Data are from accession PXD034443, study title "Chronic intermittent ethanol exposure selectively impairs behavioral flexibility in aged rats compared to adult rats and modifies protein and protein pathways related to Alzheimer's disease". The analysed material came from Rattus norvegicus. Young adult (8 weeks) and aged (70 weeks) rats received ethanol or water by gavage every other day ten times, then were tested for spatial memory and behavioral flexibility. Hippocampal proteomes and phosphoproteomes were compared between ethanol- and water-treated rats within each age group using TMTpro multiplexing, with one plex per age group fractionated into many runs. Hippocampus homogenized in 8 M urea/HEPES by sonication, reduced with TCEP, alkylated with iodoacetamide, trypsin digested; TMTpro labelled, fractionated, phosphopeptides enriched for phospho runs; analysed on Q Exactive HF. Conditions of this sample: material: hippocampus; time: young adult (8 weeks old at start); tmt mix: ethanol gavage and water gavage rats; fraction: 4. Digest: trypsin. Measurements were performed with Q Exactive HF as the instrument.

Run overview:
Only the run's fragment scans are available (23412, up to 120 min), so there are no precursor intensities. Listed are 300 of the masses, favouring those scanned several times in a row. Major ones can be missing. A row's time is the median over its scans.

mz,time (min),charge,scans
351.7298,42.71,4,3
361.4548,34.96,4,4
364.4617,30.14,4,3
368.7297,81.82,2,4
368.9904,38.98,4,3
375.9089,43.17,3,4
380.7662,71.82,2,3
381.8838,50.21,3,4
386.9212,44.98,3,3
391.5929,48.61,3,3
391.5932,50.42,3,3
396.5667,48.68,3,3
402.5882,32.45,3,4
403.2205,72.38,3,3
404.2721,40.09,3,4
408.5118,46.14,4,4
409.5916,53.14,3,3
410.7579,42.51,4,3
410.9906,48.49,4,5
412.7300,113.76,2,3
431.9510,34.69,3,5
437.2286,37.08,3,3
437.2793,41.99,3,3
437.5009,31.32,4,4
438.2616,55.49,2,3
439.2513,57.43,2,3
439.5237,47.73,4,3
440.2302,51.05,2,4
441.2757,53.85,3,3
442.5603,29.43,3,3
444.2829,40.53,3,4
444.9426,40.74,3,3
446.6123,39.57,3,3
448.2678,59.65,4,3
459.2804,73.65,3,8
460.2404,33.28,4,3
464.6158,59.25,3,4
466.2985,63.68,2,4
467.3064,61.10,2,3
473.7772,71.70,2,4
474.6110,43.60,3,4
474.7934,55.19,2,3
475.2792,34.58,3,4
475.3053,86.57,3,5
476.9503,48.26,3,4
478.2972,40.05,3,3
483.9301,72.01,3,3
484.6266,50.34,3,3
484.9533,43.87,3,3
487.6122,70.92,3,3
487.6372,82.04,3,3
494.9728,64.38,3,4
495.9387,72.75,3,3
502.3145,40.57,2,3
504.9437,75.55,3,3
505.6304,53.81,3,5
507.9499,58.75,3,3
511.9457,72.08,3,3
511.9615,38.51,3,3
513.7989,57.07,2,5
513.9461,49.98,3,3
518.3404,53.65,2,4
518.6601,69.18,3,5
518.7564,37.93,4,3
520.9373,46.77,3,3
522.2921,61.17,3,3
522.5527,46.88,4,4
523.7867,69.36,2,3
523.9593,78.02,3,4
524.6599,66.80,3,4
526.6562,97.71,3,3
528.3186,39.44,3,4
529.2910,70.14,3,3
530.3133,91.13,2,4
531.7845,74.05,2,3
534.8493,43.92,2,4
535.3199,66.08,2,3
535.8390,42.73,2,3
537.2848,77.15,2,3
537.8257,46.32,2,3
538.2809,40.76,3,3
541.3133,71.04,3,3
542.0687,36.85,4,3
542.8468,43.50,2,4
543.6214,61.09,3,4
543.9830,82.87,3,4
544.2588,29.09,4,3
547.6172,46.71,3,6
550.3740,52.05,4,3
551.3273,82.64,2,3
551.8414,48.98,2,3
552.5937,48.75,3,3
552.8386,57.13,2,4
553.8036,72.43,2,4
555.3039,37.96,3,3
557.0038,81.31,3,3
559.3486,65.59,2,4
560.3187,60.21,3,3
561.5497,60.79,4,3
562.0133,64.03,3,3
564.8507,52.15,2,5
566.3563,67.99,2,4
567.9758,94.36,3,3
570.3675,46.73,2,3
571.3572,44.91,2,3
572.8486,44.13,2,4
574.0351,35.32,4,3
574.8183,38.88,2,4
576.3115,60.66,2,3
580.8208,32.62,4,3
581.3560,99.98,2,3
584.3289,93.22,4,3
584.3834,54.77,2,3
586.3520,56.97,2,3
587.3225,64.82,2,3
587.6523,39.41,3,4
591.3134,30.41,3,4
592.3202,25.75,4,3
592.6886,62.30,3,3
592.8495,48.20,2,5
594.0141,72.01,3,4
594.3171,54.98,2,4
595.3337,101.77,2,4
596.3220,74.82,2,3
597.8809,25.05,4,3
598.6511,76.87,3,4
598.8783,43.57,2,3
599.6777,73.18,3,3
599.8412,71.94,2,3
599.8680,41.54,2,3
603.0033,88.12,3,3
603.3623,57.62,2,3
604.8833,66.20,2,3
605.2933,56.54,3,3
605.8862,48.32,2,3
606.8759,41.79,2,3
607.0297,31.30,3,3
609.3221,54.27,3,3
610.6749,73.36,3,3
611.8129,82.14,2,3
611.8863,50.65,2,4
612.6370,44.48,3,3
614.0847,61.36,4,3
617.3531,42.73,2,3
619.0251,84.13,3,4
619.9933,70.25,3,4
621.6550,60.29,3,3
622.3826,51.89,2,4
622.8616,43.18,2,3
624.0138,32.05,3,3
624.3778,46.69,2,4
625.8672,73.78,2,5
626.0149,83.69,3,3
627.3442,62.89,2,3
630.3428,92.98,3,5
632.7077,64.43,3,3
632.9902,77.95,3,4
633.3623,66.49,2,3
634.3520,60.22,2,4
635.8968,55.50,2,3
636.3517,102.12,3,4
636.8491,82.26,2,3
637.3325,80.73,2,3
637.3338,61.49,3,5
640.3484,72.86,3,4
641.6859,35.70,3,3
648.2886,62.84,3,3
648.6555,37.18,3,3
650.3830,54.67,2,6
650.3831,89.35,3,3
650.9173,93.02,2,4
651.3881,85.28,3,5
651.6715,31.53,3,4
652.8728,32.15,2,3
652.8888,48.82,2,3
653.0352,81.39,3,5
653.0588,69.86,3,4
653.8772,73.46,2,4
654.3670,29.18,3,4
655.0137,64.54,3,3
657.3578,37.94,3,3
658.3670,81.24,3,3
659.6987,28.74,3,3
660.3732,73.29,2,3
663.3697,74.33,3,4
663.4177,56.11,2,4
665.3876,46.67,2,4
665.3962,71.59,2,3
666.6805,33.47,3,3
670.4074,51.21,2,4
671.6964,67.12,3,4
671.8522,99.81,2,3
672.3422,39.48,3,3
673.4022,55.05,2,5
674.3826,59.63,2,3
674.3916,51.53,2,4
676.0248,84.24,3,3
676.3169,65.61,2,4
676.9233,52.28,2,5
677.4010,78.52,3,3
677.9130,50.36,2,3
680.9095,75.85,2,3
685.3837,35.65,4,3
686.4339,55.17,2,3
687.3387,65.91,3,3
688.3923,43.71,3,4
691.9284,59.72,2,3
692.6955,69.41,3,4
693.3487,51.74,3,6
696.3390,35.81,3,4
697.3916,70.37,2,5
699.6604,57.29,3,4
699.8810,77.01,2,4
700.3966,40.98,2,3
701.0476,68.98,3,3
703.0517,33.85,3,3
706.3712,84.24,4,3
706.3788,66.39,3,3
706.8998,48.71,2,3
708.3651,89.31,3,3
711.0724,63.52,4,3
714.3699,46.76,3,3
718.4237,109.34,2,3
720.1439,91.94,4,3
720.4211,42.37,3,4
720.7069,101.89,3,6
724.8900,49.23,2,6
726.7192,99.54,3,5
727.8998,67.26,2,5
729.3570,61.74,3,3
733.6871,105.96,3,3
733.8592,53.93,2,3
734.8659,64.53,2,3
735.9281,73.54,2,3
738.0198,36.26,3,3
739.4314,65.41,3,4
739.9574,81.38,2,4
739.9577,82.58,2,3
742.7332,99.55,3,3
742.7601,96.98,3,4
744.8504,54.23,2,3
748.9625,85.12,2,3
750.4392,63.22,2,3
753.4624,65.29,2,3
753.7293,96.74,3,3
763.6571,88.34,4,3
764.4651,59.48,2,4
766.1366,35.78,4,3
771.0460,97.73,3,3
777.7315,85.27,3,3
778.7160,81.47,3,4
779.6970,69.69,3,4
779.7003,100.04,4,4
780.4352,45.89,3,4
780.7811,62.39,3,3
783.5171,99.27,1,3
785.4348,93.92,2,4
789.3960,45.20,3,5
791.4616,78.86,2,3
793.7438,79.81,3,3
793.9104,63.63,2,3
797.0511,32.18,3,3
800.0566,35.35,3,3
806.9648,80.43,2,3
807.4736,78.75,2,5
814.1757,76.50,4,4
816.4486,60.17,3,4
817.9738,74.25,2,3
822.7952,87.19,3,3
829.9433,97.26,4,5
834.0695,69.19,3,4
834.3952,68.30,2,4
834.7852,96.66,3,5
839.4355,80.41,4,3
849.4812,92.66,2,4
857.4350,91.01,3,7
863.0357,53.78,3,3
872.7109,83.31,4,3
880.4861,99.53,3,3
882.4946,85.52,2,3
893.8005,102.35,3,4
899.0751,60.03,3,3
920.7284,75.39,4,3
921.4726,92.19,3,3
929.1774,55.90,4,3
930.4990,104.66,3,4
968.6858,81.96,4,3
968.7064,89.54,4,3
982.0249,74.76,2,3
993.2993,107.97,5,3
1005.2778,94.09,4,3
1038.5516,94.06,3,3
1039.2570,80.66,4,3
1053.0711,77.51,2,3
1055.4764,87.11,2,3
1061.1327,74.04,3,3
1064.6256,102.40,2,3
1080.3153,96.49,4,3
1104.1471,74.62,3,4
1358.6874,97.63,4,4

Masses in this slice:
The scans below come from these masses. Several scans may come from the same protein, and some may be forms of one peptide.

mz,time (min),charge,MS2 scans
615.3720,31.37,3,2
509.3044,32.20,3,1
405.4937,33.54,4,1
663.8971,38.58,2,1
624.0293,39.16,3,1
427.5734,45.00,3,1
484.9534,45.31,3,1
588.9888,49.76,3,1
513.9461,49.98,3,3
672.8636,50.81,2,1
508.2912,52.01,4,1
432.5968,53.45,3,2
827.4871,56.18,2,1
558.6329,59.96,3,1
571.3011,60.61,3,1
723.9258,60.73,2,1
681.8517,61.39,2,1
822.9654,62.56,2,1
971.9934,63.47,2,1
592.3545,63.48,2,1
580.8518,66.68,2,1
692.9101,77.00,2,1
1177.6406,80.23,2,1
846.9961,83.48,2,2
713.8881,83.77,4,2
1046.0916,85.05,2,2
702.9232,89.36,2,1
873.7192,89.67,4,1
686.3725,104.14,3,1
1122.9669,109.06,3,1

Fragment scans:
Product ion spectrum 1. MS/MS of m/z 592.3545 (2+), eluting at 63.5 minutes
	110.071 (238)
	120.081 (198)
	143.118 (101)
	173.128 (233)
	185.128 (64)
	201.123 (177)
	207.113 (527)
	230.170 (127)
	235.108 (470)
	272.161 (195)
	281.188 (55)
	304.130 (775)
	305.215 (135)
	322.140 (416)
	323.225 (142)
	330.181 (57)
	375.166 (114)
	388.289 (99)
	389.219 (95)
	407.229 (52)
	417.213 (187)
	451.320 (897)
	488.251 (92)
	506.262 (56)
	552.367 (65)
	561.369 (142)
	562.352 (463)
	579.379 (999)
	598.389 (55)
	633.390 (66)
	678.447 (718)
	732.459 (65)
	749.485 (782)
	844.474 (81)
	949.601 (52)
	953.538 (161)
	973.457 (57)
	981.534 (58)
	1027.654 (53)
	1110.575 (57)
Ion assignments: {"y2+": 579.379, "y1+": 451.320, "y4+": 749.485, "b3-H2O+": 304.130, "y3+": 678.447, "a2+": 207.113, "b2+": 235.108, "y2-NH3+": 562.352, "b3+": 322.140, "internal SI-CO": 173.128, "imm F": 120.081, "internal SIA": 272.161, "b4-H2O+": 417.213, "internal SI": 201.123, "y2-H2O+": 561.369, "cleaved tag": 305.215, "b5-H2O+": 488.251, "y4-NH3+": 732.459, "internal IA": 185.128, "b5+": 506.262, "y6+": 949.601}
Top hit: SFSIAVQK(tmtpro), probability 99%
Source protein: Exocyst complex component 6 (Exoc6, O54923)

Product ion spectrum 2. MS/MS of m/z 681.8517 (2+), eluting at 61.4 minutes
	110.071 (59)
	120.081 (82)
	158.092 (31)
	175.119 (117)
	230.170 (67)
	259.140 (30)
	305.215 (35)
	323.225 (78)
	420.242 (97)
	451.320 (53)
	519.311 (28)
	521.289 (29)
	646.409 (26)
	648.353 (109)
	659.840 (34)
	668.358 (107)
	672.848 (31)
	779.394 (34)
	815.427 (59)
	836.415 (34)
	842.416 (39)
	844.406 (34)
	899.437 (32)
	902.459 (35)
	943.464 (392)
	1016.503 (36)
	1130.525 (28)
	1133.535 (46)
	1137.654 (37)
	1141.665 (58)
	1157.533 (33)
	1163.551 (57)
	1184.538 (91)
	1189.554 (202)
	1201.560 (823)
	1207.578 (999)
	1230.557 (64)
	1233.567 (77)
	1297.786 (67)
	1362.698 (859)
Ion assignments: {"precursor+": 1362.698, "y8+": 943.464, "y1+": 175.119, "b3+": 668.358, "b1+": 420.242, "imm F": 120.081, "b4+": 815.427, "y7+": 842.416, "b6+": 1016.503, "b5+": 902.459, "cleaved tag": 305.215, "precursor-H2O++": 672.848, "y1-NH3+": 158.092, "y2-NH3+": 259.140, "b2+": 521.289}
Top hit: (tmtpro)-DTFFSNATR, probability 99%
Source protein: Anoctamin (Ano3, F1M0A0)

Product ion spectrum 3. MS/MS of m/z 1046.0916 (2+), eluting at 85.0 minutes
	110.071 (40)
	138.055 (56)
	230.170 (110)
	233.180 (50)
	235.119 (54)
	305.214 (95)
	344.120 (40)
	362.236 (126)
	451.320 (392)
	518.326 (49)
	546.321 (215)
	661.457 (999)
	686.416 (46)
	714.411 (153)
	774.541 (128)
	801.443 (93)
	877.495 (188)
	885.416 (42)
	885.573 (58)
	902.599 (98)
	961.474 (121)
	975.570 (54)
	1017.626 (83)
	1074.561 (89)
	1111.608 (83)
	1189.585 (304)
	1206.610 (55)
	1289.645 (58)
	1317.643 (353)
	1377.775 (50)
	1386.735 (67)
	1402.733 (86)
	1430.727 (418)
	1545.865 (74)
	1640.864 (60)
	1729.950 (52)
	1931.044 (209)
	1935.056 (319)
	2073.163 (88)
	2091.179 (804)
Ion assignments: {"y3+": 661.457, "precursor+": 2091.179, "b11+": 1430.727, "y1+": 451.320, "b10+": 1317.643, "b9+": 1189.585, "b3+": 546.321, "b5+": 714.411, "y4+": 774.541, "b1+": 362.236, "b7+": 961.474, "y5+": 902.599, "cleaved tag": 305.214, "b6+": 801.443, "b8+": 1074.561, "a11+": 1402.733, "y6+": 1017.626, "y11+": 1545.865, "b13+": 1640.864, "y5-NH3+": 885.573, "a10+": 1289.645, "y13+": 1729.950, "y9+": 1377.775, "a3+": 518.326, "a5+": 686.416}
Top hit: (tmtpro)-GPSPASC(cam)IDQLPIK(tmtpro), probability 99%
Source protein: Synaptotagmin-11 (Syt11, O08835)

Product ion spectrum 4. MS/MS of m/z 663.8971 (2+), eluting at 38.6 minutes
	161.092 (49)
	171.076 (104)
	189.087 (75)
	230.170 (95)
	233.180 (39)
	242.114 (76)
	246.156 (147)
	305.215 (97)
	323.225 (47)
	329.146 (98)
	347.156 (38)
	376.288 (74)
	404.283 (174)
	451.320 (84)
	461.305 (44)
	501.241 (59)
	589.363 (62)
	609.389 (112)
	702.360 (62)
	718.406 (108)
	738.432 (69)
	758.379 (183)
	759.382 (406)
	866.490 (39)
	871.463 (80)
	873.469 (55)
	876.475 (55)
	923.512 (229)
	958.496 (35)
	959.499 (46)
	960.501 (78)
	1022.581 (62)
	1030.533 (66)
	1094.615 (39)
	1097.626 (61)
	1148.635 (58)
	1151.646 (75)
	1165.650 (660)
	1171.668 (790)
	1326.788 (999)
Ion assignments: {"precursor+": 1326.788, "y7+": 923.512, "b1+": 404.283, "y3+": 609.389, "b5+": 718.406, "cleaved tag": 305.215, "y1+": 451.320, "a1+": 376.288, "y4+": 738.432, "b4+": 589.363, "b7+": 876.475, "b2+": 461.305, "y6+": 866.490}
Top hit: (tmtpro)-VGGAEGTK(tmtpro), probability 99%
Source protein: Endophilin-A1 (Sh3gl2, O35179) (or a close relative)

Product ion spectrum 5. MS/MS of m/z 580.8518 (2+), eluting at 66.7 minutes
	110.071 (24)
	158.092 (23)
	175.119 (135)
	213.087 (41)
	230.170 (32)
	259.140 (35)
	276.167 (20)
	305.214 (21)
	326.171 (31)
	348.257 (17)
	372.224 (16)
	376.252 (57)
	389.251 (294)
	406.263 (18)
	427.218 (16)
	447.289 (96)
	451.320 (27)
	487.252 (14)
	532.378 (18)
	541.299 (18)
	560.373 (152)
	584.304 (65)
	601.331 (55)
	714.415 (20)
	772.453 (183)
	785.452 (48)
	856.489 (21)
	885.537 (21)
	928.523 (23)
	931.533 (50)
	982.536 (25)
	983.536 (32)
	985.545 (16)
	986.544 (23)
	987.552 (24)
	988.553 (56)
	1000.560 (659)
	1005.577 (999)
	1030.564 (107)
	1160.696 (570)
Ion assignments: {"precursor+": 1160.696, "y3+": 389.251, "b5+": 772.453, "b3+": 560.373, "y1+": 175.119, "b2+": 447.289, "y5-NH3+": 584.304, "b1+": 376.252, "y5+": 601.331, "y7+": 785.452, "y2-NH3+": 259.140, "internal LPD": 326.171, "y1-NH3+": 158.092, "cleaved tag": 305.214, "b6+": 885.537, "y6+": 714.415, "y2+": 276.167, "a3+": 532.378, "a1+": 348.257, "y3-NH3+": 372.224, "internal PDLT": 427.218, "y4-NH3+": 487.252}
Top hit: (tmtpro)-AALPDLTR, probability 99%
Source protein: DnaJ homolog subfamily C member 3 (Dnajc3, Q9R0T3)

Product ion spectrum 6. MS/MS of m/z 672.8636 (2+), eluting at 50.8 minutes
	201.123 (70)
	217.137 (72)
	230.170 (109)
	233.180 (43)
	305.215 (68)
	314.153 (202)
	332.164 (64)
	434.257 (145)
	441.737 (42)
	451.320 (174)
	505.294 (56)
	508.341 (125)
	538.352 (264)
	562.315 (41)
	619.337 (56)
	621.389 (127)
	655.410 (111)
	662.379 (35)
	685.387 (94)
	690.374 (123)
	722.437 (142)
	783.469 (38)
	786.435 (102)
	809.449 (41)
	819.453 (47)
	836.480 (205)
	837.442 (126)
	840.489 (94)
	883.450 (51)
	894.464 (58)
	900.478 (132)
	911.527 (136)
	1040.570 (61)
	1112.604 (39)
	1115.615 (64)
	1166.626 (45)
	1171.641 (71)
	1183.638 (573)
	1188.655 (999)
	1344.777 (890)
Ion assignments: {"y2+": 538.352, "y5-CH4SO+": 836.480, "b3-H2O+": 314.153, "y1+": 451.320, "y4-CH4SO+": 722.437, "y5+": 900.478, "y3-CH4SO+": 621.389, "y4+": 786.435, "y3+": 685.387, "b2+": 201.123, "cleaved tag": 305.215, "b3+": 332.164, "y5-NH3+": 883.450, "y5-H2O++": 441.737}
Top hit: LSMINTM(ox)SK(tmtpro), probability 99%
Source protein: Endophilin-A1 (Sh3gl2, O35179)

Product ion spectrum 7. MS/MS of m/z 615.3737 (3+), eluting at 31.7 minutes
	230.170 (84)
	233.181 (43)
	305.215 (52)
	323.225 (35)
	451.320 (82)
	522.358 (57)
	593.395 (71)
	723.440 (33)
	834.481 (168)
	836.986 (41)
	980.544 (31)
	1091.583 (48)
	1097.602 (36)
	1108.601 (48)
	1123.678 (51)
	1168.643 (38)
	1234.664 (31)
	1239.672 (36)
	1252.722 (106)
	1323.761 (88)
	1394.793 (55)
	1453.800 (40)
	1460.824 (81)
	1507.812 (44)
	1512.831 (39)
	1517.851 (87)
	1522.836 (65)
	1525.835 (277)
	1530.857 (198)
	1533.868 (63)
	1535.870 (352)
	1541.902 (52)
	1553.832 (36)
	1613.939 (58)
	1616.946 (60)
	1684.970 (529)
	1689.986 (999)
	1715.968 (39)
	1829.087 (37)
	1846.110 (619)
Ion assignments: {"y1+": 451.320, "y3+": 593.395, "y2+": 522.358, "cleaved tag": 305.215}
Top hit: (tmtpro)-K(tmtpro)QEQEAAK(tmtpro), probability 90%
Source protein: Cysteine--tRNA ligase, cytoplasmic (Cars1, A6HYC6)

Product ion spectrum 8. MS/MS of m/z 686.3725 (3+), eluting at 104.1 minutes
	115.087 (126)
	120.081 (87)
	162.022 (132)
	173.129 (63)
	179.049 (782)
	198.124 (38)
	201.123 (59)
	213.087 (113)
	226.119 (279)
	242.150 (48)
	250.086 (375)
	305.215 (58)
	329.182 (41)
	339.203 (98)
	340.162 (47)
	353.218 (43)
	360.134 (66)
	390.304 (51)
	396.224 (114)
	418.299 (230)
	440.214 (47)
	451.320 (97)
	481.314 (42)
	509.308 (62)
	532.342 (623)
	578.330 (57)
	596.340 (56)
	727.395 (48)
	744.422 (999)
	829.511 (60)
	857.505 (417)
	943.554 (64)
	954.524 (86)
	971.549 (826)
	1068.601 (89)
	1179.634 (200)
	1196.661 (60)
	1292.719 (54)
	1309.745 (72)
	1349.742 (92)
Ion assignments: {"b4+": 744.422, "b6+": 971.549, "y1+": 179.049, "b2+": 532.342, "b5+": 857.505, "y2+": 250.086, "internal PQ": 226.119, "b1+": 418.299, "b8-NH3+": 1179.634, "internal PQLG": 396.224, "internal PD": 213.087, "internal PQL": 339.203, "b10-NH3+": 1349.742, "b7+": 1068.601, "b6-NH3+": 954.524, "b9+": 1309.745, "y3-H2O+": 360.134, "a6+": 943.554, "internal IS-CO": 173.129, "internal PQLGI": 509.308, "a5+": 829.511, "b8+": 1196.661, "internal IS": 201.123, "cleaved tag": 305.215, "internal PQLGIS": 596.340, "b9-NH3+": 1292.719, "a1+": 390.304, "b4-NH3+": 727.395, "internal QL": 242.150, "internal NPQ": 340.162, "internal NPDI": 440.214, "internal SLQ": 329.182, "internal PQ-CO": 198.124}
Top hit: (tmtpro)-INPDINPQLGISLQAC(cam), probability 99%
Source protein: ELMO domain containing 1 (Elmod1, A0A8I6GJG9)

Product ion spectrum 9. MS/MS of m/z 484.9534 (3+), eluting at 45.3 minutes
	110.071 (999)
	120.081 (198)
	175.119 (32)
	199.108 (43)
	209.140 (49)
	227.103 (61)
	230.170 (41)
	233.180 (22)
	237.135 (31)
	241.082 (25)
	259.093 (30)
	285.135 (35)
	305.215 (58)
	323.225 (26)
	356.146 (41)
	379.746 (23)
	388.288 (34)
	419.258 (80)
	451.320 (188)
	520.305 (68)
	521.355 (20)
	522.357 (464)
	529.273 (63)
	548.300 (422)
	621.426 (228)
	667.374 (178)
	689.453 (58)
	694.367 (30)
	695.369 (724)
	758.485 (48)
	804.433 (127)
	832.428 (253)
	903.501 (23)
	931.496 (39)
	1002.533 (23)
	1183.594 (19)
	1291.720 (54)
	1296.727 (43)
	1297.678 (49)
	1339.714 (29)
Ion assignments: {"imm H": 110.071, "b3+": 695.369, "y2+": 522.357, "b2+": 548.300, "b4+": 832.428, "y3+": 621.426, "imm F": 120.081, "y1+": 451.320, "a3+": 667.374, "a4+": 804.433, "b1+": 419.258, "a2+": 520.305, "cleaved tag": 305.215, "internal HV-CO": 209.140, "y4+": 758.485, "b5+": 931.496, "internal FH": 285.135, "internal HV": 237.135, "a5+": 903.501, "b6+": 1002.533, "y4++": 379.746}
Top hit: (tmtpro)-NEFHVAK(tmtpro), probability 99%
Source protein: Tectonin beta-propeller repeat containing 2 (Tecpr2, A0ABK0LI88)

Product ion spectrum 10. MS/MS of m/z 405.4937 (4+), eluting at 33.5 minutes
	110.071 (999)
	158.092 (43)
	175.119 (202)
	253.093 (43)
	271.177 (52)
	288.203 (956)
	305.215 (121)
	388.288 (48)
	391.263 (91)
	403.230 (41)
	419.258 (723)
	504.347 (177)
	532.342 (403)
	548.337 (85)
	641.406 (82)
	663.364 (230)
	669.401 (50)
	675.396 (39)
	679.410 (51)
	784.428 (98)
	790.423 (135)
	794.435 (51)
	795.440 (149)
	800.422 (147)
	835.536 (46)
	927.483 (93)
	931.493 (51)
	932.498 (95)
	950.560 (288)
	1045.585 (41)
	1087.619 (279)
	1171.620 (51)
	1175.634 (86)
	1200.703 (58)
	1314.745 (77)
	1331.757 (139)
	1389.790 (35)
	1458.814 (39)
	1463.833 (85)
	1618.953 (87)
Ion assignments: {"imm H": 110.071, "y2+": 288.203, "b1+": 419.258, "b2+": 532.342, "y5+": 950.560, "y6+": 1087.619, "internal DK(tmtpro)D": 663.364, "y1+": 175.119, "a2+": 504.347, "internal HDK(tmtpro)D": 800.422, "b6+": 1331.757, "cleaved tag": 305.215, "b4+": 784.428, "a1+": 391.263, "precursor+": 1618.953, "internal DK(tmtpro)": 548.337, "a3+": 641.406, "y7+": 1200.703, "y2-NH3+": 271.177, "b3+": 669.401, "y4+": 835.536, "internal HD": 253.093, "y1-NH3+": 158.092, "y3+": 403.230}
Top hit: (tmtpro)-NLHDK(tmtpro)DLR, probability 99%
Source protein: Endophilin-A1 (Sh3gl2, O35179)

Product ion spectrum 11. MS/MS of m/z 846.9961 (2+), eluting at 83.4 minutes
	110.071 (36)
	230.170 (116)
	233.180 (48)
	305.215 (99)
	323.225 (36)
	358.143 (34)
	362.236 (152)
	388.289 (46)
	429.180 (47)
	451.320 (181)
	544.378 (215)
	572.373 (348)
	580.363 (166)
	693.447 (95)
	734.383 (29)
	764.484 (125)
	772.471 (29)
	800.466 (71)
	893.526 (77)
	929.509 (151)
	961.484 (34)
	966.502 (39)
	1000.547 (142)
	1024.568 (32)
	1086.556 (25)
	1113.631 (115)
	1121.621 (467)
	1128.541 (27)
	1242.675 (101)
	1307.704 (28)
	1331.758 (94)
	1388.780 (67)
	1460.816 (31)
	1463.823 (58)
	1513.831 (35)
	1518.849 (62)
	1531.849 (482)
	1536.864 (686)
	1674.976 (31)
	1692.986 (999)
Ion assignments: {"precursor+": 1692.986, "y7+": 1121.621, "b3+": 572.373, "a3+": 544.378, "y1+": 451.320, "y2+": 580.363, "b1+": 362.236, "b6+": 929.509, "b7+": 1000.547, "y4+": 764.484, "b8+": 1113.631, "b9+": 1242.675, "cleaved tag": 305.215, "y3+": 693.447, "y9+": 1331.758, "y5+": 893.526, "b5+": 800.466, "internal PMEA": 429.180, "internal PME": 358.143, "y6+": 1024.568, "a5+": 772.471}
Top hit: (tmtpro)-GPLPMEAIEK(tmtpro), probability 99%
Source protein: Coiled-coil and C2 domain-containing protein 1A (Cc2d1a, Q66HA5)

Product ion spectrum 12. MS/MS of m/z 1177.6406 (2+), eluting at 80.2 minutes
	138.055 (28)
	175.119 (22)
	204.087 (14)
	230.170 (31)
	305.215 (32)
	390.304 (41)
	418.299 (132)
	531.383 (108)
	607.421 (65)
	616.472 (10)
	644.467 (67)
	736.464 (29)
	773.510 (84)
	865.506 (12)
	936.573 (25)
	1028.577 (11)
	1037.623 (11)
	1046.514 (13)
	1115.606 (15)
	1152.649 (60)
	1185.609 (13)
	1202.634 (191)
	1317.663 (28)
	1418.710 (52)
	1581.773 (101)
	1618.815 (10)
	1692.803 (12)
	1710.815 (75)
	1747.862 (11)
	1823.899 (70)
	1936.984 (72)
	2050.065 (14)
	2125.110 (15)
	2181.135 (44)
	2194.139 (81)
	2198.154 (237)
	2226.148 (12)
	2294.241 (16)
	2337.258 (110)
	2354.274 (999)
Ion assignments: {"precursor+": 2354.274, "y7+": 1202.634, "b1+": 418.299, "b2+": 531.383, "y10+": 1581.773, "b4+": 773.510, "y11+": 1710.815, "y13+": 1936.984, "y12+": 1823.899, "b3+": 644.467, "y2+": 607.421, "b7+": 1152.649, "y9+": 1418.710, "a1+": 390.304, "cleaved tag": 305.215, "y3+": 736.464, "y8+": 1317.663, "b5+": 936.573, "y1+": 175.119, "y6+": 1115.606, "y7-NH3+": 1185.609, "y11-H2O+": 1692.803, "y4+": 865.506, "b12+": 1747.862, "b6+": 1037.623, "y5+": 1028.577, "a3+": 616.472, "b11+": 1618.815}
Top hit: (tmtpro)-LLLEYTDSSYEEK(tmtpro)R, probability 99%
Source protein: Glutathione S-transferase Mu 1 (Gstm1, P04905) (or a close relative)

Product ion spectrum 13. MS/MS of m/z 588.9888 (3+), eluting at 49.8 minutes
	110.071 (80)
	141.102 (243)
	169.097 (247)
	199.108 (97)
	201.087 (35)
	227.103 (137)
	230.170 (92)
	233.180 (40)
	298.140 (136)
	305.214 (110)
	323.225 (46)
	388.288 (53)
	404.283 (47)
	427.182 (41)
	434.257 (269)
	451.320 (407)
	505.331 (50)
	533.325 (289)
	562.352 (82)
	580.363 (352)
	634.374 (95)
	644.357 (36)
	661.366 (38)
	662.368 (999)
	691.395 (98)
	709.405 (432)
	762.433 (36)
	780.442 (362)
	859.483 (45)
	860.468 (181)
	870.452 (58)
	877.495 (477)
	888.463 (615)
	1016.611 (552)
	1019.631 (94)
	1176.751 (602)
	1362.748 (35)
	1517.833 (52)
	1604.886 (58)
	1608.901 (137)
Ion assignments: {"b3+": 662.368, "b5+": 888.463, "y5+": 877.495, "y3+": 709.405, "y1+": 451.320, "y4+": 780.442, "y2+": 580.363, "b2+": 533.325, "b1+": 434.257, "internal PA": 169.097, "internal PA-CO": 141.102, "y5-NH3+": 860.468, "internal EP": 227.103, "internal EPA": 298.140, "cleaved tag": 305.214, "y3-H2O+": 691.395, "internal EP-CO": 199.108, "a3+": 634.374, "y2-H2O+": 562.352, "b5-H2O+": 870.452, "a2+": 505.331, "y5-H2O+": 859.483, "internal EPAE": 427.182, "b3-H2O+": 644.357, "y4-H2O+": 762.433, "internal AE": 201.087}
Top hit: (tmtpro)-EVEPEPAEEK(tmtpro), probability 99%
Source protein: Eukaryotic translation initiation factor 2 subunit 2 (Eif2s2, A6KI11)

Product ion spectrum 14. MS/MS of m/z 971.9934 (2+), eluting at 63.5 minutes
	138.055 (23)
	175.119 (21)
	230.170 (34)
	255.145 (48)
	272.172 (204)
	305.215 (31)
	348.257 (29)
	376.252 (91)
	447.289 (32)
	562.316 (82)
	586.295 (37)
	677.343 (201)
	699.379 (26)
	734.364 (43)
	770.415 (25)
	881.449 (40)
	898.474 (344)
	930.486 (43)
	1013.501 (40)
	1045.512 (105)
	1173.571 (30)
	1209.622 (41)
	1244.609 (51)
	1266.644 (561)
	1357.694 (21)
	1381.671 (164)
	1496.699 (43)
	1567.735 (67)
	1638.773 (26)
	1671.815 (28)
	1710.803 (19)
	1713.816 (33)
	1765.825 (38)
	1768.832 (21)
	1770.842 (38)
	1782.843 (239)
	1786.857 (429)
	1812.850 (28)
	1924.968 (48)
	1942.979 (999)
Ion assignments: {"precursor+": 1942.979, "y13+": 1266.644, "y9+": 898.474, "y2+": 272.172, "b4+": 677.343, "y14+": 1381.671, "b8+": 1045.512, "b1+": 376.252, "b3+": 562.316, "y16+": 1567.735, "b10+": 1244.609, "y2-NH3+": 255.145, "y15+": 1496.699, "b7+": 930.486, "b5+": 734.364, "y12+": 1209.622, "y9-NH3+": 881.449, "y10+": 1013.501, "y6+": 586.295, "b2+": 447.289, "cleaved tag": 305.215, "b9+": 1173.571, "a1+": 348.257, "b15+": 1671.815, "y7+": 699.379, "y8+": 770.415, "b11+": 1357.694, "y1+": 175.119}
Top hit: (tmtpro)-AADDGPVDQALGAGEPR, probability 99%
Source protein: KIF-binding protein (Kifbp, Q4G074)

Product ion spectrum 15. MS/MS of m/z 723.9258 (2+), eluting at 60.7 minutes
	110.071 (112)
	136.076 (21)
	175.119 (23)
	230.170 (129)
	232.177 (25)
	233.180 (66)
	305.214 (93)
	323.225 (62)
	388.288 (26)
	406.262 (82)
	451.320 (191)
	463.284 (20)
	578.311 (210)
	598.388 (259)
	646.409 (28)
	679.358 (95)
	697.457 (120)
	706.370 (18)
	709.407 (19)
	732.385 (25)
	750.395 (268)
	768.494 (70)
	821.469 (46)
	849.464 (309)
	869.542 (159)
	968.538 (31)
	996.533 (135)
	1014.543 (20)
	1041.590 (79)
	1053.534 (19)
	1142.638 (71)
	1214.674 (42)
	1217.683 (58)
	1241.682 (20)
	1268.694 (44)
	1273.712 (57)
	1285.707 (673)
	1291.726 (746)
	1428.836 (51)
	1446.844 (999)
Ion assignments: {"precursor+": 1446.844, "b6+": 849.464, "b5+": 750.395, "y2+": 598.388, "b3+": 578.311, "y1+": 451.320, "y5+": 869.542, "b7+": 996.533, "y3+": 697.457, "b4+": 679.358, "cleaved tag": 305.214, "b1+": 406.262, "y7+": 1041.590, "y4+": 768.494, "a6+": 821.469, "a7+": 968.538, "b5-H2O+": 732.385, "b2+": 463.284}
Top hit: (tmtpro)-TGDTAVFK(tmtpro), probability 99%
Source protein: Acyl-CoA synthetase family member 3 (Acsf3, D3ZUX7)

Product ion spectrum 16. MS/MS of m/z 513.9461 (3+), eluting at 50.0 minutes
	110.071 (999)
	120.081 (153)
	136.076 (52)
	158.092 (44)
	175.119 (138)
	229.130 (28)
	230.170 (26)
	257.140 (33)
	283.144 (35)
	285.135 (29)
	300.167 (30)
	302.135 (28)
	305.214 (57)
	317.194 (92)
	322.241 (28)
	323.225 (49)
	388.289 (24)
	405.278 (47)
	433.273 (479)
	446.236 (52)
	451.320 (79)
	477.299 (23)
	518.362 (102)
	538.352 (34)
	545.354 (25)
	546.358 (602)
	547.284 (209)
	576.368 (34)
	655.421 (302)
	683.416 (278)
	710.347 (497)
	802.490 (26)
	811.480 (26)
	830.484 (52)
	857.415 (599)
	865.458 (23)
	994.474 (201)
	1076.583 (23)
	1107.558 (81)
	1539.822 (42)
Ion assignments: {"imm H": 110.071, "b2+": 546.358, "y7+": 857.415, "y6+": 710.347, "b1+": 433.273, "a3+": 655.421, "b3+": 683.416, "y5+": 547.284, "y8+": 994.474, "imm F": 120.081, "y1+": 175.119, "a2+": 518.362, "y3+": 317.194, "y9+": 1107.558, "cleaved tag": 305.214, "y4+": 446.236, "b4+": 830.484, "imm Y": 136.076, "a1+": 405.278, "y1-NH3+": 158.092, "precursor+": 1539.822, "internal HF-CO": 257.140, "y3-NH3+": 300.167, "internal HF": 285.135, "internal TEA": 302.135, "y2-NH3+": 229.130, "a4+": 802.490, "b6-H2O+": 1076.583}
Top hit: (tmtpro)-QLHFYTEAAR, probability 99%
Source protein: Coiled-coil and C2 domain-containing protein 1A (Cc2d1a, Q66HA5)

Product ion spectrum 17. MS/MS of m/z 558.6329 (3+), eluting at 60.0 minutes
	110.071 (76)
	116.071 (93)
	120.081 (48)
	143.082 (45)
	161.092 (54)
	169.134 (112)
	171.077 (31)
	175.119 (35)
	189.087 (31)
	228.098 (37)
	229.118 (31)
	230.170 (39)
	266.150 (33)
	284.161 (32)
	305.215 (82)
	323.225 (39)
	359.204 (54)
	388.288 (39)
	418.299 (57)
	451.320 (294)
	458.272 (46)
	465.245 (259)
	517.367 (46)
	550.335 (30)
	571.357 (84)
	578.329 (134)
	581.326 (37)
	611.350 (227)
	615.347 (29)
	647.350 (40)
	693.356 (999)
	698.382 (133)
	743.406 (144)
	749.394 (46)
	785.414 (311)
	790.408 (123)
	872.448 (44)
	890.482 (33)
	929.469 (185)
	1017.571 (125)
Ion assignments: {"b3+": 693.356, "y4+": 785.414, "y1+": 451.320, "b1+": 465.245, "y2+": 611.350, "b2+": 578.329, "y3+": 698.382, "b4+": 790.408, "cleaved tag": 305.215, "internal PVS-H2O": 266.150, "internal PVS": 284.161, "internal LD": 229.118, "a2+": 550.335}
Top hit: (tmtpro)-C(cam)LDPVSSC(cam)K(tmtpro), probability 99%
Source protein: CD59 glycoprotein (Cd59, P27274)

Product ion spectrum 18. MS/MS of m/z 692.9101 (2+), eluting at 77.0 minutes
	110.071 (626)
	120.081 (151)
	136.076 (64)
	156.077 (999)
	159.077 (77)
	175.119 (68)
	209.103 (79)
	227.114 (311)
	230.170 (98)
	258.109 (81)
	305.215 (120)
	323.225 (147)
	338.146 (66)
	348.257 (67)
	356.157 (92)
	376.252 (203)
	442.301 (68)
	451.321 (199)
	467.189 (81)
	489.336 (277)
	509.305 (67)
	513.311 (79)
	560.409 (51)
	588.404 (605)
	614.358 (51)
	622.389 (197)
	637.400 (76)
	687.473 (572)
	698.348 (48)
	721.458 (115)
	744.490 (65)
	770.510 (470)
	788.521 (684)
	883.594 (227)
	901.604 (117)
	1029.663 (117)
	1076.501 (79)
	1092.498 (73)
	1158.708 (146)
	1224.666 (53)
Ion assignments: {"y1+": 156.077, "b5+": 788.521, "imm H": 110.071, "b3+": 588.404, "b4+": 687.473, "b5-H2O+": 770.510, "y2+": 227.114, "b2+": 489.336, "b6-H2O+": 883.594, "b1+": 376.252, "b8+": 1158.708, "cleaved tag": 305.215, "b6+": 901.604, "b7+": 1029.663, "y3+": 356.157, "y4-NH3+": 467.189, "internal QE": 258.109, "y2-H2O+": 209.103, "a1+": 348.257, "y3-H2O+": 338.146, "a3+": 560.409, "y6+": 698.348}
Top hit: (tmtpro)-ALVVTIQEAH, probability 99%
Source protein: Synaptotagmin-11 (Syt11, O08835)

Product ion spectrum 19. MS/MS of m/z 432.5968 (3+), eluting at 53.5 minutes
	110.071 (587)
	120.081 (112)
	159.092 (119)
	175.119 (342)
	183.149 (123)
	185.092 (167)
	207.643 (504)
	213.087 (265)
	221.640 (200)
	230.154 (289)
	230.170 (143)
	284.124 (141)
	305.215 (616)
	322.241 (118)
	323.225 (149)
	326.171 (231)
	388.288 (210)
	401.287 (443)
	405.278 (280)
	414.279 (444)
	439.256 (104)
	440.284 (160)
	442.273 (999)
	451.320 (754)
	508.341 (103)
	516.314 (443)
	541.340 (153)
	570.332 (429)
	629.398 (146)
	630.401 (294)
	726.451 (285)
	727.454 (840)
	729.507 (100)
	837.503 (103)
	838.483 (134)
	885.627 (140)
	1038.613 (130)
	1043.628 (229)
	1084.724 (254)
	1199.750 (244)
Ion assignments: {"b1+": 442.273, "cleaved tag": 305.215, "imm H": 110.071, "a1+": 414.279, "y4+": 516.314, "y3+": 401.287, "b2+": 570.332, "y1+": 175.119, "y6+": 726.451, "internal PLD": 326.171, "b1++": 221.640, "y5+": 629.398, "internal PLDL": 439.256}
Top hit: (tmtpro)-HQPLDLIR, probability 99%
Source protein: Anoctamin (Ano3, F1M0A0)

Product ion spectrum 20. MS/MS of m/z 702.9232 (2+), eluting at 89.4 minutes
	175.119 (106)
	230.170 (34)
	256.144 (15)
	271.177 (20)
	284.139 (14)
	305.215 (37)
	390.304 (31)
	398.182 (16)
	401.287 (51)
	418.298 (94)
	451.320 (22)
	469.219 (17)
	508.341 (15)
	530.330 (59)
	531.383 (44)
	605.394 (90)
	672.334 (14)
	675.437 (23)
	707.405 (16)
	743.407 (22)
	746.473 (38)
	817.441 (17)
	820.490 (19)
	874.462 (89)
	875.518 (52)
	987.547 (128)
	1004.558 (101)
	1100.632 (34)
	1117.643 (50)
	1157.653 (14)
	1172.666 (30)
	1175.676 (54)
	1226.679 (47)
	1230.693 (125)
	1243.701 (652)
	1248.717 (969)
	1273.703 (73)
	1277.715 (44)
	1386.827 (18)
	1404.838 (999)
Ion assignments: {"precursor+": 1404.838, "y9+": 987.547, "y1+": 175.119, "b7+": 1004.558, "b1+": 418.298, "y8+": 874.462, "y4+": 530.330, "b6+": 875.518, "y3+": 401.287, "b8+": 1117.643, "b2+": 531.383, "b5+": 746.473, "cleaved tag": 305.215, "a1+": 390.304, "b4+": 675.437, "y2-NH3+": 271.177, "y7+": 817.441}
Top hit: (tmtpro)-LIGSAEELIR, probability 99%
Source protein: DnaJ homolog subfamily C member 3 (Dnajc3, Q9R0T3)

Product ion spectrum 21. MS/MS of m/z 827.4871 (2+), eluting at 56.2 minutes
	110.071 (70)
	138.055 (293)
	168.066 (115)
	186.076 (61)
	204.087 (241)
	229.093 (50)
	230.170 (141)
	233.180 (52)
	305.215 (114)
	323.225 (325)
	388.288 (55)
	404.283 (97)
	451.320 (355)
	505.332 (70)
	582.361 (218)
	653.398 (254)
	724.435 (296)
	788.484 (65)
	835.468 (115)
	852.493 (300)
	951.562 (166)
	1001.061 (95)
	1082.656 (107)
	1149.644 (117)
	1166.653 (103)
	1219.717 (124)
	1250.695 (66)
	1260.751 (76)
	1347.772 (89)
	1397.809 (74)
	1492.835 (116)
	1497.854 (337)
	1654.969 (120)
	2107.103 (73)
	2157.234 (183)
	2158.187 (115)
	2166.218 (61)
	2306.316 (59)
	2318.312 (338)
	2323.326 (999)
Ion assignments: {"y1+": 451.320, "y8+": 1149.644, "cleaved tag": 305.215, "b1+": 404.283, "b2+": 505.332, "y9+": 1250.695}
Top hit: (tmtpro)-VTPSGTQIDK(tmtpro), probability 90%
Source protein: a variant or close relative of SCY1-like protein 2 (Scyl2, A0A0G2JVC2)

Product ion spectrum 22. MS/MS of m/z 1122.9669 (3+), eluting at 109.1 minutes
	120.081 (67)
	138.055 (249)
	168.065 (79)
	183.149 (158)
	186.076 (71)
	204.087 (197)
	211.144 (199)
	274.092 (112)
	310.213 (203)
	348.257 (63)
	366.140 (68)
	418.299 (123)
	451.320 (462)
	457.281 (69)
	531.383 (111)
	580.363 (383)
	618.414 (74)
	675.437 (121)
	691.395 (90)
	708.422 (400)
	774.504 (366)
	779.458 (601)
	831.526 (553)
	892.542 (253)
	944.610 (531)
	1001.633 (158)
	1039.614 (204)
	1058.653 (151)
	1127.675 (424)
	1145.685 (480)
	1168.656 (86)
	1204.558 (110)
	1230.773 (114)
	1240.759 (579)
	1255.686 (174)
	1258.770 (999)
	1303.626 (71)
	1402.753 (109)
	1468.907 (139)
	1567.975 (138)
Ion assignments: {"b11+": 1258.770, "y4+": 779.458, "b11-H2O+": 1240.759, "b6+": 831.526, "b7+": 944.610, "b10+": 1145.685, "y1+": 451.320, "b10-H2O+": 1127.675, "y3+": 708.422, "y2+": 580.363, "b5+": 774.504, "y5+": 892.542, "y6+": 1039.614, "internal PIV": 310.213, "internal IP": 211.144, "y8+": 1255.686, "internal IP-CO": 183.149, "b8+": 1001.633, "b9+": 1058.653, "b13+": 1468.907, "b14+": 1567.975, "b1+": 418.299, "b4+": 675.437, "a11+": 1230.773, "b2+": 531.383, "y9+": 1402.753, "y3-NH3+": 691.395, "y7+": 1168.656, "b3+": 618.414, "internal PIVF": 457.281, "imm F": 120.081}
Top hit: (tmtpro)-LLSGVGIGGSIPIVFSYFSEFLAQEK(tmtpro), probability 99%
Source protein: Synaptic vesicle glycoprotein 2A (Sv2a, Q02563)

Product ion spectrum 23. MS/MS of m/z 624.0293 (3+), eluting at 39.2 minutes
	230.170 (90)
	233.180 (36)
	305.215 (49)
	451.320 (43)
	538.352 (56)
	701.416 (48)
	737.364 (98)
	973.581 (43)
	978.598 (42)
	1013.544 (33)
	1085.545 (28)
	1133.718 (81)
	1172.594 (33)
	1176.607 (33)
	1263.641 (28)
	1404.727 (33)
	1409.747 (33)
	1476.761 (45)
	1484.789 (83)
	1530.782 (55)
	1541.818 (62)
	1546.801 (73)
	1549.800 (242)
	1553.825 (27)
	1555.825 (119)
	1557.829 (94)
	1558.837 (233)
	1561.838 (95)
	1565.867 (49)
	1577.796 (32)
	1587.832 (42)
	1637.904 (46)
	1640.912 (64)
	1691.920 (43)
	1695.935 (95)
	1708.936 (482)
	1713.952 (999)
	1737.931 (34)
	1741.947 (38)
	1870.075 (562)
Ion assignments: {"precursor+": 1870.075, "b4+": 737.364, "y4+": 1133.718, "y2+": 538.352, "cleaved tag": 305.215, "y3+": 701.416, "y1+": 451.320}
Top hit: (tmtpro)-SETDK(tmtpro)YSK(tmtpro), probability 90%
Source protein: Cysteine--tRNA ligase, cytoplasmic (Cars1, A6HYC6)

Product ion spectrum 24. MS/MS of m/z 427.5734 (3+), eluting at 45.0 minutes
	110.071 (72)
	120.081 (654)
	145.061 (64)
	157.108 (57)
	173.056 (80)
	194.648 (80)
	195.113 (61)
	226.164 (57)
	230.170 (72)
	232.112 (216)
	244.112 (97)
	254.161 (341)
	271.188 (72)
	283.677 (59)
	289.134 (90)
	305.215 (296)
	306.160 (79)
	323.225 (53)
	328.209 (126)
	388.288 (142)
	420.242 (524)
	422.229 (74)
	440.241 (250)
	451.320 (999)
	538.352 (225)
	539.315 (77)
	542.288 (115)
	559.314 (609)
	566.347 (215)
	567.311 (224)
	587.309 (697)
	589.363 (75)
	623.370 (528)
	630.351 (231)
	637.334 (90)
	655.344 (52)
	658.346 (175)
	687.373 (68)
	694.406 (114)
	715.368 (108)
Ion assignments: {"y1+": 451.320, "b4+": 587.309, "imm F": 120.081, "a4+": 559.314, "y3+": 623.370, "b2+": 254.161, "cleaved tag": 305.215, "b3+": 440.241, "a5+": 630.351, "y2+": 566.347, "b5+": 658.346, "y4+": 694.406, "b6+": 715.368, "internal GD": 173.056, "b3-H2O+": 422.229, "a6+": 687.373, "internal GD-CO": 145.061, "y2++": 283.677, "y1++": 226.164}
Top hit: RPWFAGDK(tmtpro), probability 99%
Source protein: Glutathione S-transferase Mu 1 (Gstm1, P04905) (or a close relative)

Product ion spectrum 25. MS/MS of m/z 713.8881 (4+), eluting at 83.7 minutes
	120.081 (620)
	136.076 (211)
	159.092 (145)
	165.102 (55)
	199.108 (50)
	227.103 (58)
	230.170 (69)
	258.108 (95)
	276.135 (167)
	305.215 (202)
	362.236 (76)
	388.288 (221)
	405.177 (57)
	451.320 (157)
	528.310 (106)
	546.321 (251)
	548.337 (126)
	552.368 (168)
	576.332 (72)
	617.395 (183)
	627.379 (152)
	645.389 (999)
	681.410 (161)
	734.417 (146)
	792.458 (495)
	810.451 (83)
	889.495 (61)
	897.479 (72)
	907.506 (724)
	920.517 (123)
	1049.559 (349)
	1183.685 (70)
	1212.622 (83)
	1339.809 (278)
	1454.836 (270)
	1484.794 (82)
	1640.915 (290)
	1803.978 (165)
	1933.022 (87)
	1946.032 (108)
Ion assignments: {"b4+": 645.389, "y5+": 907.506, "imm F": 120.081, "b5+": 792.458, "b7+": 1049.559, "y8+": 1640.915, "y6+": 1339.809, "y7+": 1454.836, "b3+": 546.321, "imm Y": 136.076, "cleaved tag": 305.215, "a4+": 617.395, "y2+": 552.368, "internal FQ": 276.135, "y9+": 1803.978, "y3+": 681.410, "y1+": 451.320, "b4-H2O+": 627.379, "internal WDK(tmtpro)": 734.417, "imm W": 159.092, "internal DK(tmtpro)": 548.337, "b6+": 920.517, "b11+": 1946.032, "b3-H2O+": 528.310, "internal QE": 258.108, "y10+": 1933.022, "y4+": 810.451, "b8+": 1212.622, "b1+": 362.236, "internal YWDK(tmtpro)": 897.479, "y5-H2O+": 889.495, "internal PE": 227.103, "internal FQE": 405.177, "internal PE-CO": 199.108}
Top hit: (tmtpro)-GPSVFQEYWDK(tmtpro)PEETK(tmtpro), probability 99%
Source protein: Acyl-CoA synthetase family member 3 (Acsf3, D3ZUX7)

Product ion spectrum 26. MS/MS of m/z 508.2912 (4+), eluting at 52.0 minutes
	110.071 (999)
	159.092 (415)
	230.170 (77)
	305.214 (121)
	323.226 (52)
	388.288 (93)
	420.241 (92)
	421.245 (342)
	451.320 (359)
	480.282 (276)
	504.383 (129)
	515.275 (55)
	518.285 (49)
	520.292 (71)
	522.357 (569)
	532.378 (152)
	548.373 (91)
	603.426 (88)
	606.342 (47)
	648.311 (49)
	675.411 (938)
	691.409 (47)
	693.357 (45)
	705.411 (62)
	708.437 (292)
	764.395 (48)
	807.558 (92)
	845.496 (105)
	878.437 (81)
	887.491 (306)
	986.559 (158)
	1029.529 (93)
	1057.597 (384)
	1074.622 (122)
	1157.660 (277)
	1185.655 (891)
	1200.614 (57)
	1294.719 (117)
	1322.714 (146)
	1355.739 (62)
Ion assignments: {"imm H": 110.071, "b3+": 675.411, "b8+": 1185.655, "y2+": 522.357, "imm W": 159.092, "b7+": 1057.597, "y1+": 451.320, "b5+": 887.491, "y3+": 708.437, "a8+": 1157.660, "b6+": 986.559, "b9+": 1322.714, "cleaved tag": 305.214, "a9+": 1294.719, "y4+": 845.496, "b7-H2O++": 520.292, "y9+": 1355.739, "internal PDVAQH": 648.311, "y3-NH3+": 691.409}
Top hit: (tmtpro)-RVDPDVAQHWAK(tmtpro), probability 99%
Source protein: NF-kappa-B inhibitor-interacting Ras-like protein 2 (Nkiras2, A6HJ49)

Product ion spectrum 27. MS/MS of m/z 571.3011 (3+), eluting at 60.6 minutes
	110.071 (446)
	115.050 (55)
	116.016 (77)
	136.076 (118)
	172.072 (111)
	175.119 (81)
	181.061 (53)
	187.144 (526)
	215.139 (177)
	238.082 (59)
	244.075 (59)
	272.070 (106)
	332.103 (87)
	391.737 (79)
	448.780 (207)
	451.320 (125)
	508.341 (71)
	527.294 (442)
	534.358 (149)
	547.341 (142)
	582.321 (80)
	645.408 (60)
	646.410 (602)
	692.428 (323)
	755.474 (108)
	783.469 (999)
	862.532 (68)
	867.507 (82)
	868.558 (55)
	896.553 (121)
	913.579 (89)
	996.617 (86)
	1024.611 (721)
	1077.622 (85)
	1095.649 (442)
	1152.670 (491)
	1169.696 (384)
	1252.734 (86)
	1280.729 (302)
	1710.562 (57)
Ion assignments: nothing assigned
Top hit: unknown

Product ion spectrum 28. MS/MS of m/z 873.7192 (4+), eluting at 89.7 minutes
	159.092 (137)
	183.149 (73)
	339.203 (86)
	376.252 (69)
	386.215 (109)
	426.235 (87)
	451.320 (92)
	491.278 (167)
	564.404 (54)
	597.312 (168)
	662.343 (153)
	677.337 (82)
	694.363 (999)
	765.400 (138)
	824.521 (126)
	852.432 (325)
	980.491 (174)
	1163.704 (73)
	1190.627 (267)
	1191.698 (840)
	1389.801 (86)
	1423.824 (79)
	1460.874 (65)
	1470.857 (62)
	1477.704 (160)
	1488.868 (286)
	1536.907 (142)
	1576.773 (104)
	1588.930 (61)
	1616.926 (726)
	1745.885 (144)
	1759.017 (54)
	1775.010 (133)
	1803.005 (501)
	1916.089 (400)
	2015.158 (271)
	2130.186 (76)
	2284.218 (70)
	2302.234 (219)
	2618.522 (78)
Ion assignments: {"b13-NH3+": 1616.926, "b12+": 1536.907, "y4+": 824.521, "y1+": 451.320, "b11+": 1423.824, "b1+": 376.252, "y2+": 564.404}
Top hit: (tmtpro)-ALVVTIQEAHGLPVM(ox)DGQTQGSDPYIK(tmtpro), probability 60%
Source protein: Synaptotagmin-11 (Syt11, O08835), if the peptide is right

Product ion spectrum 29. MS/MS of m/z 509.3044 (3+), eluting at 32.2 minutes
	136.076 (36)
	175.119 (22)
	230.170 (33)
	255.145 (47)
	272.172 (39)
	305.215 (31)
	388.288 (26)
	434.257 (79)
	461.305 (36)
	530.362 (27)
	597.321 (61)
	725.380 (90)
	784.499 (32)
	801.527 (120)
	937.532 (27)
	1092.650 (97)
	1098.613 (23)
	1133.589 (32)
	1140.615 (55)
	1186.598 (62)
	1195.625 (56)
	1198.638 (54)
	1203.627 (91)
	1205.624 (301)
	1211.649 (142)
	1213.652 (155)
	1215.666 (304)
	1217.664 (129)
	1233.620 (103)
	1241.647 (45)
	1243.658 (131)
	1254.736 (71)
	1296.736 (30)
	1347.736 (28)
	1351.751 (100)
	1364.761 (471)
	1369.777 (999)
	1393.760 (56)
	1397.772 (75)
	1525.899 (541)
Ion assignments: {"precursor+": 1525.899, "y4+": 801.527, "y6+": 1092.650, "b3+": 725.380, "b1+": 434.257, "b5+": 1254.736, "b2+": 597.321, "y2-NH3+": 255.145, "y2+": 272.172, "imm Y": 136.076, "y4-NH3+": 784.499, "cleaved tag": 305.215, "y1+": 175.119}
Top hit: (tmtpro)-EYQPK(tmtpro)PR, probability 90%
Source protein: Endophilin-A1 (Sh3gl2, O35179)

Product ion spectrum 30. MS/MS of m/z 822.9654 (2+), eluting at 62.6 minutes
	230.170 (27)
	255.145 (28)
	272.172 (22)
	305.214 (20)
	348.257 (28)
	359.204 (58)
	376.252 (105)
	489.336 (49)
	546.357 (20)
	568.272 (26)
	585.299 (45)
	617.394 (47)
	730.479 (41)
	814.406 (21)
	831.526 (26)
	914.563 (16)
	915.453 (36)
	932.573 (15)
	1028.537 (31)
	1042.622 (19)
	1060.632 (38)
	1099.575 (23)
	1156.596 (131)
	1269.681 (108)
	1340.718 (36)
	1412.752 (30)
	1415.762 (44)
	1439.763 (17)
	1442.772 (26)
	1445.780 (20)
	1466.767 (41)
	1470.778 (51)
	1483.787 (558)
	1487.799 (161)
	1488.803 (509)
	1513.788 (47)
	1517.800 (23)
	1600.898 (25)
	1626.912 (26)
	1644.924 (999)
Ion assignments: {"precursor+": 1644.924, "y11+": 1156.596, "y12+": 1269.681, "b1+": 376.252, "y3+": 359.204, "b2+": 489.336, "b4+": 617.394, "y5+": 585.299, "b5+": 730.479, "b8+": 1060.632, "y8+": 915.453, "y9+": 1028.537, "y2-NH3+": 255.145, "a1+": 348.257, "y5-NH3+": 568.272, "b6+": 831.526, "y10+": 1099.575, "y2+": 272.172, "y7+": 814.406, "cleaved tag": 305.214, "b3+": 546.357, "b8-H2O+": 1042.622, "b7-H2O+": 914.563, "b7+": 932.573}
Top hit: (tmtpro)-AIGALTTQPESPR, probability 99%
Source protein: Synaptic vesicle glycoprotein 2A (Sv2a, Q02563)

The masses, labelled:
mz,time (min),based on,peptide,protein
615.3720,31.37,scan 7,(tmtpro)-K(tmtpro)QEQEAAK(tmtpro),Cars1
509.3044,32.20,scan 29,(tmtpro)-EYQPK(tmtpro)PR,Sh3gl2
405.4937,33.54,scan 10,(tmtpro)-NLHDK(tmtpro)DLR,Sh3gl2
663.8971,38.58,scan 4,(tmtpro)-VGGAEGTK(tmtpro),Sh3gl2 (or a close relative)
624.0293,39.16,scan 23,(tmtpro)-SETDK(tmtpro)YSK(tmtpro),Cars1
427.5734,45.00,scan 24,RPWFAGDK(tmtpro),Gstm1 (or a close relative)
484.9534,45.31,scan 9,(tmtpro)-NEFHVAK(tmtpro),Tecpr2
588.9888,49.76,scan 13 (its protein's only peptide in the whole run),(tmtpro)-EVEPEPAEEK(tmtpro),Eif2s2 (rests on one peptide)
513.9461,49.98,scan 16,(tmtpro)-QLHFYTEAAR,Cc2d1a
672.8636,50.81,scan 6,LSMINTM(ox)SK(tmtpro),Sh3gl2
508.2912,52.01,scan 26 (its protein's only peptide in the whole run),(tmtpro)-RVDPDVAQHWAK(tmtpro),Nkiras2 (rests on one peptide)
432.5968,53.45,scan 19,(tmtpro)-HQPLDLIR,Ano3
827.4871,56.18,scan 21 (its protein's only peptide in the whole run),(tmtpro)-VTPSGTQIDK(tmtpro),a variant or close relative of Scyl2 (rests on one peptide)
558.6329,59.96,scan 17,(tmtpro)-C(cam)LDPVSSC(cam)K(tmtpro),Cd59
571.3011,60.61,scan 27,unknown,-
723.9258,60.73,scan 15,(tmtpro)-TGDTAVFK(tmtpro),Acsf3
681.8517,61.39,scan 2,(tmtpro)-DTFFSNATR,Ano3
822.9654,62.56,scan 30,(tmtpro)-AIGALTTQPESPR,Sv2a
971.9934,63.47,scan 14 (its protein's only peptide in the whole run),(tmtpro)-AADDGPVDQALGAGEPR,Kifbp (rests on one peptide)
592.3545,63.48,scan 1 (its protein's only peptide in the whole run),SFSIAVQK(tmtpro),Exoc6 (rests on one peptide)
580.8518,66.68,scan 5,(tmtpro)-AALPDLTR,Dnajc3
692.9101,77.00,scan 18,(tmtpro)-ALVVTIQEAH,Syt11
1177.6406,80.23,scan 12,(tmtpro)-LLLEYTDSSYEEK(tmtpro)R,Gstm1 (or a close relative)
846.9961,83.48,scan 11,(tmtpro)-GPLPMEAIEK(tmtpro),Cc2d1a
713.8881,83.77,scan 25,(tmtpro)-GPSVFQEYWDK(tmtpro)PEETK(tmtpro),Acsf3
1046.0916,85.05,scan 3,(tmtpro)-GPSPASC(cam)IDQLPIK(tmtpro),Syt11
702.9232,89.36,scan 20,(tmtpro)-LIGSAEELIR,Dnajc3
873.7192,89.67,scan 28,(tmtpro)-ALVVTIQEAHGLPVM(ox)DGQTQGSDPYIK(tmtpro) (uncertain),"Syt11, if the peptide is right"
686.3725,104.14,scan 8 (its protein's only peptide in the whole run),(tmtpro)-INPDINPQLGISLQAC(cam),Elmod1 (rests on one peptide)
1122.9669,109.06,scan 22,(tmtpro)-LLSGVGIGGSIPIVFSYFSEFLAQEK(tmtpro),Sv2a

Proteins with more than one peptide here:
- Scans 2 and 19: 2 peptides of Anoctamin (Ano3, F1M0A0). These scans cover residues 297-305 and 378-385 of its 981 residues.
- Scans 3 and 18: 2 peptides of Synaptotagmin-11 (Syt11, O08835). These scans cover residues 111-124 and 172-181 of its 430 residues. Scan 28 may belong here too.
- Scans 4, 6, 10 and 29: 4 peptides of Endophilin-A1 (Sh3gl2, O35179). These scans cover residues 21-28, 68-76, 145-152 and 254-260 of its 352 residues. 1 of the peptides could also come from a close relative.
- Scans 5 and 20: 2 peptides of DnaJ homolog subfamily C member 3 (Dnajc3, Q9R0T3). These scans cover residues 89-96 and 271-280 of its 504 residues.
- Scans 7 and 23: 2 peptides of Cysteine--tRNA ligase, cytoplasmic (Cars1, A6HYC6). These scans cover residues 755-762 and 776-783 of its 831 residues.
- Scans 11 and 16: 2 peptides of Coiled-coil and C2 domain-containing protein 1A (Cc2d1a, Q66HA5). These scans cover residues 66-75 and 902-911 of its 941 residues.
- Scans 12 and 24: 2 peptides of Glutathione S-transferase Mu 1 (Gstm1, P04905). These scans cover residues 19-32 and 145-152 of its 218 residues. Each could also come from a close relative.
- Scans 15 and 25: 2 peptides of Acyl-CoA synthetase family member 3 (Acsf3, D3ZUX7). These scans cover residues 510-525 and 536-543 of its 666 residues.
- Scans 22 and 30: 2 peptides of Synaptic vesicle glycoprotein 2A (Sv2a, Q02563). These scans cover residues 263-288 and 347-359 of its 742 residues.